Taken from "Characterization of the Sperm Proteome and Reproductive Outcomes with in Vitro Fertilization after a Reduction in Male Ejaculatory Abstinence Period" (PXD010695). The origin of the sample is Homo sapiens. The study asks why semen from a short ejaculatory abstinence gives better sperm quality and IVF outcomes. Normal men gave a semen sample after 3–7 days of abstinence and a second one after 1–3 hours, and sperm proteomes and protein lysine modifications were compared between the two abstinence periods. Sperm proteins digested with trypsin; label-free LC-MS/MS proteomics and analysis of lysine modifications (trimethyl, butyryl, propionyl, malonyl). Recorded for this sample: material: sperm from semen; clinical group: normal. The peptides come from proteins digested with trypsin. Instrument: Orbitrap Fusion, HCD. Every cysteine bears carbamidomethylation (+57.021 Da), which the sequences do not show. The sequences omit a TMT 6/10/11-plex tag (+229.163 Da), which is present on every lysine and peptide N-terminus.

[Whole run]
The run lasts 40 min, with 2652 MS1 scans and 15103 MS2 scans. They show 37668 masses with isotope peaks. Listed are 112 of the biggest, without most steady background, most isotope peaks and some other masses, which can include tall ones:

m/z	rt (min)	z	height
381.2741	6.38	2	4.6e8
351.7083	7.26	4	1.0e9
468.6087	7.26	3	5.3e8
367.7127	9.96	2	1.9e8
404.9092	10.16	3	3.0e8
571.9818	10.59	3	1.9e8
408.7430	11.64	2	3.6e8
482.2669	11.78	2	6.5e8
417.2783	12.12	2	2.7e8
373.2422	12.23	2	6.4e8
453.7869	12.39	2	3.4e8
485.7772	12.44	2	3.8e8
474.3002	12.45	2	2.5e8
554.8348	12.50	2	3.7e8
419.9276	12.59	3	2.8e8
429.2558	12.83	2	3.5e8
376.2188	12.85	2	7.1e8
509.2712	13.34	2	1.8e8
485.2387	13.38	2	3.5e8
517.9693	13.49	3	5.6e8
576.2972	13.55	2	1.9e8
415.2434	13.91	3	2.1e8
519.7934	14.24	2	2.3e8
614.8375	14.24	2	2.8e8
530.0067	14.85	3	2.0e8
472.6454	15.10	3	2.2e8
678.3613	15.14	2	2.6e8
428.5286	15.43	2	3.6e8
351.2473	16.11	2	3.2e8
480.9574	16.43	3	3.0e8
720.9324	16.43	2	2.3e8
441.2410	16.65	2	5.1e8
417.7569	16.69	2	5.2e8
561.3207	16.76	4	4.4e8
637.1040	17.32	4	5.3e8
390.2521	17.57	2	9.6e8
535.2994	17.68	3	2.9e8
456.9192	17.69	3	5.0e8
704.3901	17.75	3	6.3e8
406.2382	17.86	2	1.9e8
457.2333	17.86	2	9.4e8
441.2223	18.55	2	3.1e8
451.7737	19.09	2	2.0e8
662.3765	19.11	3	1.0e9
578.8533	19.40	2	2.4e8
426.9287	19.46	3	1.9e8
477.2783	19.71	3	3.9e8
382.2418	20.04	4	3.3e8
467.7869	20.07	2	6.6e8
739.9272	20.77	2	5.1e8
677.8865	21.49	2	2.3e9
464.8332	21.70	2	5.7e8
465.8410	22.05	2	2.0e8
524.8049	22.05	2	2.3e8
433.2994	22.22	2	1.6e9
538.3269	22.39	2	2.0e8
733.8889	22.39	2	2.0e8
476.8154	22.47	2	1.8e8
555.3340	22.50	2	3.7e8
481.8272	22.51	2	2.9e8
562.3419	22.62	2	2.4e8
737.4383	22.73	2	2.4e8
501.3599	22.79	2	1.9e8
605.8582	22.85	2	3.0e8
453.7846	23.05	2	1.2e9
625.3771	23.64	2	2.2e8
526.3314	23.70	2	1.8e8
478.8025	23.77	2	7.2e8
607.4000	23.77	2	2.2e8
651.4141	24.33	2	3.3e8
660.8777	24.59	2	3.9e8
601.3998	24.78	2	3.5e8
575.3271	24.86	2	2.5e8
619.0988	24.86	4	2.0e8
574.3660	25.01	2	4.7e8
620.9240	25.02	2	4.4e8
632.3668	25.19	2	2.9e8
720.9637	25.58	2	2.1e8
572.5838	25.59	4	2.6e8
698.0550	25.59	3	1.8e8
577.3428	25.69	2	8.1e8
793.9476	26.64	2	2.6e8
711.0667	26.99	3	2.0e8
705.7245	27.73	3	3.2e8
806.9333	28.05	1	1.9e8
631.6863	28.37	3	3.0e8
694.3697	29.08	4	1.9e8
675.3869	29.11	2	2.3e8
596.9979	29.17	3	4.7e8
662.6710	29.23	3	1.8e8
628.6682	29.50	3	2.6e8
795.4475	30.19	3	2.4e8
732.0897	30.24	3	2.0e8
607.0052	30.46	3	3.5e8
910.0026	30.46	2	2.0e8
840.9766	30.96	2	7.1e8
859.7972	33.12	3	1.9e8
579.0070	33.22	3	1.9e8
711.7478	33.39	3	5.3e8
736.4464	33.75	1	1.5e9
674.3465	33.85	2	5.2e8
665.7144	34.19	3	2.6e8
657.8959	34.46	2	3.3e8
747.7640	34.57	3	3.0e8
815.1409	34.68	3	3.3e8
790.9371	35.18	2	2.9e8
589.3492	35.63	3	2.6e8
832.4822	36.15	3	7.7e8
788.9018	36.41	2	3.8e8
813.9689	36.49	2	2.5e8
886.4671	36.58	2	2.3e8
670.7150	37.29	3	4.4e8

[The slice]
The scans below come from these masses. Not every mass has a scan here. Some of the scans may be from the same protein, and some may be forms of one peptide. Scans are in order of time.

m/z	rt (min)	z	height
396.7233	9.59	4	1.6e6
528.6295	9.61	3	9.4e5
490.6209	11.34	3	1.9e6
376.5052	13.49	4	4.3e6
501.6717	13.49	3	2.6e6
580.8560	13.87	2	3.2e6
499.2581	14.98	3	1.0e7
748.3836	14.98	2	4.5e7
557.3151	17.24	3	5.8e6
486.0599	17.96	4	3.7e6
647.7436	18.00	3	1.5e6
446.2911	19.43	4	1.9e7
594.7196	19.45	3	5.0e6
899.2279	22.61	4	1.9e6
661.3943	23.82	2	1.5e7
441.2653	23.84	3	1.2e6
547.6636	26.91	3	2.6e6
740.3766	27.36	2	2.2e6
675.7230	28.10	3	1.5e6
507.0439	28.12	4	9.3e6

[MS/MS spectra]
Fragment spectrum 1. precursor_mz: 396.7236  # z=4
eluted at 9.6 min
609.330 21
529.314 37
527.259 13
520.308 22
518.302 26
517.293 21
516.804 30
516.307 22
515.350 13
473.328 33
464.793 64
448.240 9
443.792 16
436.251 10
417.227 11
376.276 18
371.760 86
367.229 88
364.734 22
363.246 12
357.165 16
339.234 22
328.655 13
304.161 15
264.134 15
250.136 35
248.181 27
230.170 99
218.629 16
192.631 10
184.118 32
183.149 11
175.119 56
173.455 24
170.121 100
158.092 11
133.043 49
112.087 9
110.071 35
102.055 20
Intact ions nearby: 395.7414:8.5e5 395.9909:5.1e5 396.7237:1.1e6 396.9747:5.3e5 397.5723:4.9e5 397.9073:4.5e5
Fragment assignments: imm(E) (102.055); imm(H) (110.071); imm(R-NH3) (112.087); imm(C(cam)) (133.043); y1-NH3 (158.092); y1 (175.119); b1++ (184.118); tag ion (230.170); b2++ (264.134); b3++ (328.655); a1 (339.234); b4++ (357.165); y4-NH3++ (363.246); b1 (367.229); y4++ (371.760); y6++ (464.793); y2-NH3 (515.350); y7-H2O++ (520.308); b2 (527.259); y7++ (529.314); y8++ (609.330)
Likeliest peptide: HCEGEPIKR
How sure: almost certain, 99%
Other candidates: none in contention
From: Transitional endoplasmic reticulum ATPase (VCP, P55072)

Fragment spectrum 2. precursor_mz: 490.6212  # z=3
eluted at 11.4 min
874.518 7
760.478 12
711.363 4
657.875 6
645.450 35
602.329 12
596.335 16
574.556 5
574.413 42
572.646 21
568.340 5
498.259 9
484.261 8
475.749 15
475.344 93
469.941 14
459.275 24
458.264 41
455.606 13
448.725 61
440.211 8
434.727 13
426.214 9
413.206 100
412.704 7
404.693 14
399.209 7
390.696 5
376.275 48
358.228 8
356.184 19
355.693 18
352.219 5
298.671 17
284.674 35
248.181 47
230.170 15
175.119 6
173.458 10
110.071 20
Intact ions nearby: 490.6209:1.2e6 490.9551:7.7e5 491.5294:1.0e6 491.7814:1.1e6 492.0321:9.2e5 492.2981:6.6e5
Fragment assignments: imm(H) (110.071); tag ion (230.170); b3++ (298.671); b4++ (355.693); b1 (358.228); y1 (376.275); b5-NH3++ (404.693); b5++ (413.206); b6-NH3++ (440.211); b6++ (448.725); b2 (459.275); y2 (475.344); b7++ (498.259); a3 (568.340); y3 (574.413); b3 (596.335); y4 (645.450); y5 (760.478); y6 (874.518)
Likeliest peptide: QTHNN[Deamidated]AVVK
How sure: about even, 60%
Other candidates: QTHN[Deamidated]NAVVK, about even, 40%
The peaks do not settle the modification site.
From: Hexokinase-1 (HK1, P19367)

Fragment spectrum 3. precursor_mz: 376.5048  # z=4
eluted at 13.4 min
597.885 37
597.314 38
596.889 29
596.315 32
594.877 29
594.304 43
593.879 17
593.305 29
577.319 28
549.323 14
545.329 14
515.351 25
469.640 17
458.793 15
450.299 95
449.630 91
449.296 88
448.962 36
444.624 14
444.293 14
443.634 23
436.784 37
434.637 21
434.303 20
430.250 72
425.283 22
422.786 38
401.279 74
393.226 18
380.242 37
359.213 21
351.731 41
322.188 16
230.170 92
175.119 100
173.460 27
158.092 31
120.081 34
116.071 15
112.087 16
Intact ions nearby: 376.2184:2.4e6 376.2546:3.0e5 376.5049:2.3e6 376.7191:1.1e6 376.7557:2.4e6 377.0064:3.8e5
Fragment assignments: imm(R-NH3) (112.087); y1-NH3 (158.092); y1 (175.119); tag ion (230.170); b2++ (351.731); b3++ (380.242); y5++ (401.279); b4++ (436.784); b6+++ (443.634); y6++ (458.793); y2-NH3 (515.351)
Likeliest peptide: KDGLVKR
How sure: almost certain, 99%
Other candidates: none in contention
From: Cathelicidin antimicrobial peptide (CAMP, P49913)

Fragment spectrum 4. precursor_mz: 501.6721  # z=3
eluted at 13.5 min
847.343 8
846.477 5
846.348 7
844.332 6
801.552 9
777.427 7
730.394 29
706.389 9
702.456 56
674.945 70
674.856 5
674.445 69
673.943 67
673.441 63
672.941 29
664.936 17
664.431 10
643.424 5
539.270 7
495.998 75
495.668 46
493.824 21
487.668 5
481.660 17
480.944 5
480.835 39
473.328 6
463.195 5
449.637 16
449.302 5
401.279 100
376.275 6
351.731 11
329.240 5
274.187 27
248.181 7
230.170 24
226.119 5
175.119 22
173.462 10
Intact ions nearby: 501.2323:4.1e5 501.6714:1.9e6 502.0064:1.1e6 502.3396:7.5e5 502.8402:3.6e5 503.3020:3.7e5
The same neutral mass as scan 3, at another charge and at about the same time. Shared peaks include scan 3's b2++, y1 and y5++.
Fragment assignments: y1 (175.119); tag ion (230.170); b2++ (351.731); y5++ (401.279); p-H2O+++ (495.668); p-NH3+++ (495.998); b2 (702.456); y5 (801.552)
Likeliest peptide: KDGLVKR
How sure: about even, 60%
Other candidates: something else, about even, 40%
From: Cathelicidin antimicrobial peptide (CAMP, P49913), if the peptide is right

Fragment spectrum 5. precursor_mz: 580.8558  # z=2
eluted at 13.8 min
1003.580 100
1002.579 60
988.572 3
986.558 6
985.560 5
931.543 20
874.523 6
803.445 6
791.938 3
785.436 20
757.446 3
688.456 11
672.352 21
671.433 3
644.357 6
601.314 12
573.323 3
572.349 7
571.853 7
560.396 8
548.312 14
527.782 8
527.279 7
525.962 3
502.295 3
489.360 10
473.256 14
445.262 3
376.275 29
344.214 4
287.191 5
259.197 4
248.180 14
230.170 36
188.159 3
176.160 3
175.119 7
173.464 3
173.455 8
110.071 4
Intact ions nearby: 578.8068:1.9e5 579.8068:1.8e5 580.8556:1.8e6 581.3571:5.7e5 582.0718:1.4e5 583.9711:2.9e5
Fragment assignments: tag ion (230.170); a1 (259.197); b1 (287.191); b2 (344.214); y1 (376.275); a3 (445.262); b3 (473.256); y2 (489.360); y3 (560.396); p-H2O++ (571.853); p-NH3++ (572.349); a4 (573.323); b4 (601.314); a5 (644.357); y4-NH3 (671.433); b5 (672.352); y4 (688.456); a6 (757.446); b6 (785.436); y6 (874.523)
Likeliest peptide: GGEQAIK
How sure: almost certain, 99%
Other candidates: none in contention
From: DnaJ homolog subfamily A member 4 (DNAJA4, Q8WW22) (or a close relative)

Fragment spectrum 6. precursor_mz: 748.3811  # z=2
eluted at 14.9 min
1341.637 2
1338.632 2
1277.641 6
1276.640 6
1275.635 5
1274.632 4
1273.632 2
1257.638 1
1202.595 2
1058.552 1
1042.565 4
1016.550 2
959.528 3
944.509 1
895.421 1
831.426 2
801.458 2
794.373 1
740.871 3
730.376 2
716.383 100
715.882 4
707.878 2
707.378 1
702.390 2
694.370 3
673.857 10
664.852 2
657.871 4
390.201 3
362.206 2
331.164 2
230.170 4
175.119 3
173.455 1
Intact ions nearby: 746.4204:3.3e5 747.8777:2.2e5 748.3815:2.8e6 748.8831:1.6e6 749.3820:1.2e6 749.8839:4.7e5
Fragment assignments: y1 (175.119); tag ion (230.170); a1 (362.206); b1 (390.201); y6 (702.390); p-CH4SO++ (716.383); b5-CH4SO (730.376); b5 (794.373); y7 (801.458); b6-CH4SO (831.426); b6 (895.421); b7-CH4SO (944.509); y9 (959.528); y10-CH4SO (1042.565); b8-CH4SO (1058.552); b10-CH4SO (1257.638)
Likeliest peptide: CM[Oxidation]GTVTLNQAR
How sure: highly likely, 90%
Other candidates: none in contention
From: Cathelicidin antimicrobial peptide (CAMP, P49913)

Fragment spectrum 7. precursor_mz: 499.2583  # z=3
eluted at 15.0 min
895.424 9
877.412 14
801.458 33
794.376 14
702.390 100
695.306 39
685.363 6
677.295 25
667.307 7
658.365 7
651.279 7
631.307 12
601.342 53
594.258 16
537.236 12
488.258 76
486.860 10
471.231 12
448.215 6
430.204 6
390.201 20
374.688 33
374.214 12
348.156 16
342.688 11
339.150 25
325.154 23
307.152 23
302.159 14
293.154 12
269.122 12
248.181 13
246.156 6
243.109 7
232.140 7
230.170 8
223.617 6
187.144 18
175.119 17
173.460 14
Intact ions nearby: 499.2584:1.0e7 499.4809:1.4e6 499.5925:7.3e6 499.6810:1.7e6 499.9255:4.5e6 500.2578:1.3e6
The same neutral mass as scan 6, at another charge and at about the same time. The peaks in common include scan 6's b1, b5, b6, y1, y6 and y7.
Fragment assignments: y1 (175.119); tag ion (230.170); internal-NQ (243.109); y2 (246.156); y3 (374.214); b1 (390.201); y4-NH3 (471.231); y4 (488.258); b2 (537.236); b3 (594.258); y5 (601.342); b4-CH4SO (631.307); a4 (667.307); b4-H2O (677.295); y6-NH3 (685.363); b4 (695.306); y6 (702.390); b5 (794.376); y7 (801.458); b6-H2O (877.412); b6 (895.424)
Likeliest peptide: CM[Oxidation]GTVTLNQAR
How sure: almost certain, 99%
Other candidates: none in contention
From: Cathelicidin antimicrobial peptide (CAMP, P49913)

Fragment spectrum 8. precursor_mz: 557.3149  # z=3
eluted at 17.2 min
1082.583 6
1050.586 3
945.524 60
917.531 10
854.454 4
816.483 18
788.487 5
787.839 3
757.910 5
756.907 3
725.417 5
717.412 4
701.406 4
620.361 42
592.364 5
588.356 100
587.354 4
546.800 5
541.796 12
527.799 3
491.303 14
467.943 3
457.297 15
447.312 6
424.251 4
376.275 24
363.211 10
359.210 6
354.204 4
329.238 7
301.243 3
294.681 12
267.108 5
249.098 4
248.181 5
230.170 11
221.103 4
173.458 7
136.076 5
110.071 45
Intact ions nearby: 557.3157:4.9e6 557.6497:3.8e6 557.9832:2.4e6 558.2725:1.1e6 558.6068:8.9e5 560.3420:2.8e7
Fragment assignments: imm(H) (110.071); imm(Y) (136.076); tag ion (230.170); internal-EH-H2O (249.098); internal-EH (267.108); y3++ (294.681); a1 (301.243); b1 (329.238); y4-H2O++ (354.204); y4++ (363.211); y1 (376.275); b2 (457.297); y2 (491.303); b7++ (541.796); y3 (588.356); a3 (592.364); b3 (620.361); b4 (717.412); y4 (725.417); a5 (788.487); b5 (816.483); y5 (854.454); a6 (917.531); b6 (945.524); y7 (1050.586); b7 (1082.583)
Likeliest peptide: VQYPVEHPDK
How sure: almost certain, 99%
Other candidates: none in contention
From: Transitional endoplasmic reticulum ATPase (VCP, P55072)

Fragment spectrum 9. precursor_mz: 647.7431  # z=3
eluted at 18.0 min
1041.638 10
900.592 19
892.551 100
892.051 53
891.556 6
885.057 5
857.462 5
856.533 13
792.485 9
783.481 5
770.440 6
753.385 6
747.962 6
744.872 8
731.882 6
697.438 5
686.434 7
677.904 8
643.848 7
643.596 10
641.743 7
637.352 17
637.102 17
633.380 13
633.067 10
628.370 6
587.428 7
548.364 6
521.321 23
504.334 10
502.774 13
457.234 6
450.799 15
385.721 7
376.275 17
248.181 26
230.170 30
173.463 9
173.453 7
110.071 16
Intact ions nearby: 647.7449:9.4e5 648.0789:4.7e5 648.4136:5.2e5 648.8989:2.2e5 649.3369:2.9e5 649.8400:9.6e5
Fragment assignments: tag ion (230.170); y1 (376.275); y3 (504.334); b1 (587.428); y10++ (628.370); p-H2O+++ (641.743); y11++ (677.904); b11++ (783.481)
Likeliest peptide: KVVYAVVYGAGK
How sure: highly likely, 90%
Other candidates: none in contention
From: DNA polymerase nu (POLN, Q7Z5Q5)

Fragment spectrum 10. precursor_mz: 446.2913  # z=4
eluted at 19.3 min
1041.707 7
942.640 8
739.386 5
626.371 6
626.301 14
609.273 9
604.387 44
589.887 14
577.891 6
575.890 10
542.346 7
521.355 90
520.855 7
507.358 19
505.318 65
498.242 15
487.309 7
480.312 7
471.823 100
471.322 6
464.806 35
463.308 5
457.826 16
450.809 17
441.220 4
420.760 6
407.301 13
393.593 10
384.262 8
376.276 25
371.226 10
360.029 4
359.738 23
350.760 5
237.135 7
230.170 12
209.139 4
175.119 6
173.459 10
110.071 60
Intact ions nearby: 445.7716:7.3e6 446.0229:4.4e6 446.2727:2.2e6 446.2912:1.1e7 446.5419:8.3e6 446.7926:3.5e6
Fragment assignments: imm(H) (110.071); internal-VH-CO (209.139); tag ion (230.170); internal-VH (237.135); b2++ (350.760); y4++ (371.226); y1 (376.276); b6+++ (393.593); b3++ (407.301); y5++ (420.760); b4-NH3++ (463.308); b4++ (471.823); y2-H2O (487.309); y2 (505.318); b5++ (521.355); b6++ (589.887); y3 (604.387); b4 (942.640); b5 (1041.707)
Likeliest peptide: KIIEVHVEK
How sure: almost certain, 99%
Other candidates: none in contention
From: DnaJ homolog subfamily A member 4 (DNAJA4, Q8WW22)

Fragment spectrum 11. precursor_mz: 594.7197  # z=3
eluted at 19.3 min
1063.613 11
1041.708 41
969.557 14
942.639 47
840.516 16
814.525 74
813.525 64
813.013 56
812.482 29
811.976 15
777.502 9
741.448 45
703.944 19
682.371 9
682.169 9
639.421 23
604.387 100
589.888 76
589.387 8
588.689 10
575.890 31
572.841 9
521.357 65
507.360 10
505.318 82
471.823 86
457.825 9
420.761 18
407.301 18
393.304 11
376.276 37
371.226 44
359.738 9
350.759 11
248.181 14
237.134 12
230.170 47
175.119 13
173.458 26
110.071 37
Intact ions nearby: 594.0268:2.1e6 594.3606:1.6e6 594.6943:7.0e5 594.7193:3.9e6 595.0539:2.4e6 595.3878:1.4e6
The same neutral mass as scan 10, in a different charge state and at about the same time. Recurring here: that scan's b5, b5++, b6++, y1, y2, y3, y4++ and y5++.
Fragment assignments: imm(H) (110.071); tag ion (230.170); internal-VH (237.134); b2++ (350.759); y4++ (371.226); y1 (376.276); b3++ (407.301); y5++ (420.761); b4++ (471.823); y2 (505.318); b5++ (521.357); b6++ (589.888); y3 (604.387); b7++ (639.421); b8++ (703.944); y4 (741.448); y5 (840.516); b4 (942.639); y6 (969.557); b5 (1041.708)
Likeliest peptide: KIIEVHVEK
How sure: almost certain, 99%
Other candidates: none in contention
From: DnaJ homolog subfamily A member 4 (DNAJA4, Q8WW22)

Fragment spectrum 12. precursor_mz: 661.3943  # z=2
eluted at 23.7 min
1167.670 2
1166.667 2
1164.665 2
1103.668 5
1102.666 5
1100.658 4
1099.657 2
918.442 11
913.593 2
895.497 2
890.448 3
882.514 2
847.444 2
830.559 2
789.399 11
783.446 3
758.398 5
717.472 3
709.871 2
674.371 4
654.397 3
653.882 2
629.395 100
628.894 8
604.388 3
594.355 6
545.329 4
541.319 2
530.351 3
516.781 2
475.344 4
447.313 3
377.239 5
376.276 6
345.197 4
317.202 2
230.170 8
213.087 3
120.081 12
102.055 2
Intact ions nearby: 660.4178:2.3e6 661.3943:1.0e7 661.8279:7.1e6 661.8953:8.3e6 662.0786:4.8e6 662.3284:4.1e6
Fragment assignments: imm(E) (102.055); tag ion (230.170); a1 (317.202); b1 (345.197); y1 (376.276); y2 (475.344); b3-CH4SO (541.319); y3 (604.388); p-CH4SO++ (629.395); y4 (717.472); b5-CH4SO (783.446); y5 (830.559); b5 (847.444); b6-CH4SO (882.514); y6-CH4SO (913.593)
Likeliest peptide: DM[Oxidation]LLEVK
How sure: highly likely, 90%
Other candidates: none in contention
From: Hexokinase-1 (HK1, P19367)

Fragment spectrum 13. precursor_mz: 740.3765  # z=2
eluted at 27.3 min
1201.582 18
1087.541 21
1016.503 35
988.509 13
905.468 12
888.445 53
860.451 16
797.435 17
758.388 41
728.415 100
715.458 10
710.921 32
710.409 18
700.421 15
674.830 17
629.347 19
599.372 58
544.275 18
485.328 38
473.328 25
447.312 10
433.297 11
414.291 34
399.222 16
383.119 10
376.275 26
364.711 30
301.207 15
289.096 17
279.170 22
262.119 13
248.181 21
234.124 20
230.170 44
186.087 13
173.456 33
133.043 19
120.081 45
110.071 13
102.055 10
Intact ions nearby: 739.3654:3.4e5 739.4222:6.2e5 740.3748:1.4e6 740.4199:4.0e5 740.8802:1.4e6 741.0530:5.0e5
Fragment assignments: imm(E) (102.055); imm(F) (120.081); imm(C(cam)) (133.043); internal-AN (186.087); tag ion (230.170); internal-NF-CO (234.124); internal-NF (262.119); y2 (279.170); internal-CQ (289.096); b1 (301.207); b2 (414.291); b3 (485.328); b4 (599.372); a5 (700.421); b5-H2O (710.409); b5 (728.415); a6 (860.451); b6 (888.445); a7 (988.509); b7 (1016.503); b8 (1087.541); b9 (1201.582)
Likeliest peptide: AIANECQANFI
How sure: almost certain, 99%
Other candidates: none in contention
From: Transitional endoplasmic reticulum ATPase (VCP, P55072)

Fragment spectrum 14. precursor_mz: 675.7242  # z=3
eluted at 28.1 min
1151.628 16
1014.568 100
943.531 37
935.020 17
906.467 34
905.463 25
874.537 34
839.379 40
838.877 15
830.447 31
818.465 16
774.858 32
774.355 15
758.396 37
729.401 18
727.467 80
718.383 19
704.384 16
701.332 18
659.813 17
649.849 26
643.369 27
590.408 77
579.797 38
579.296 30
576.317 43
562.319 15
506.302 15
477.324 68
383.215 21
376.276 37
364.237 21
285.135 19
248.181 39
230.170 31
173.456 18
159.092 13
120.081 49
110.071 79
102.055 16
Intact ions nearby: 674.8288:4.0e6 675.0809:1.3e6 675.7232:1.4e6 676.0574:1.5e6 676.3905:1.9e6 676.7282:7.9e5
Fragment assignments: imm(E) (102.055); imm(H) (110.071); imm(F) (120.081); tag ion (230.170); internal-HF (285.135); y4++ (364.237); y1 (376.276); y2 (477.324); y6++ (506.302); b8++ (576.317); y3 (590.408); b9++ (649.849); b10++ (718.383); y4 (727.467); b4 (729.401); b5 (830.447); y5 (874.537); b6 (943.531); b7 (1014.568); b8 (1151.628)
Likeliest peptide: QIEETLAHFHLTK
How sure: almost certain, 99%
Other candidates: none in contention
From: Hexokinase-1 (HK1, P19367)

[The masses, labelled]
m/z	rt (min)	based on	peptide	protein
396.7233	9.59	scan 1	HCEGEPIKR	VCP
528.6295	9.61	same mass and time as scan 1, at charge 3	HCEGEPIKR	VCP
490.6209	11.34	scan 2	QTHNN[Deamidated]AVVK (site uncertain)	HK1
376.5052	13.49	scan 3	KDGLVKR	CAMP
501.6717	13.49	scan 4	KDGLVKR (uncertain)	CAMP, if the peptide is right
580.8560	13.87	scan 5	GGEQAIK	DNAJA4 (or a close relative)
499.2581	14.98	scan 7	CM[Oxidation]GTVTLNQAR	CAMP
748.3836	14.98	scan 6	CM[Oxidation]GTVTLNQAR	CAMP
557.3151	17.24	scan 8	VQYPVEHPDK	VCP
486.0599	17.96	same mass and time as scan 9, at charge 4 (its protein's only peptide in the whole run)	KVVYAVVYGAGK	POLN (rests on one peptide)
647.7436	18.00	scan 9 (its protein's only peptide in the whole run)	KVVYAVVYGAGK	POLN (rests on one peptide)
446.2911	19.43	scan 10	KIIEVHVEK	DNAJA4
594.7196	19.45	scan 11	KIIEVHVEK	DNAJA4
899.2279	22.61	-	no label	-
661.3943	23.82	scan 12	DM[Oxidation]LLEVK	HK1
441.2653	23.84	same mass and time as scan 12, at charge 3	DM[Oxidation]LLEVK	HK1
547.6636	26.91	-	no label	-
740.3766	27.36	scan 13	AIANECQANFI	VCP
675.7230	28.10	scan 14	QIEETLAHFHLTK	HK1
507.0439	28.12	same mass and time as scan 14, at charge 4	QIEETLAHFHLTK	HK1

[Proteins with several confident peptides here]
- Scans 1, 8 and 13: 3 peptides of Transitional endoplasmic reticulum ATPase (VCP, P55072). These scans cover residues 183-191, 493-502 and 530-540 of its 806 residues.
- Scans 2, 12 and 14: 3 peptides of Hexokinase-1 (HK1, P19367). These scans cover residues 469-488 and 502-510 of its 917 residues.
- Scans 3, 6 and 7: 2 peptides of Cathelicidin antimicrobial peptide (CAMP, P49913). These scans cover residues 101-118 of its 170 residues. Scan 4 may belong here too.
- Scans 5, 10 and 11: 2 peptides of DnaJ homolog subfamily A member 4 (DNAJA4, Q8WW22). These scans cover residues 67-73 and 207-215 of its 397 residues. 1 of the peptides could also come from a close relative.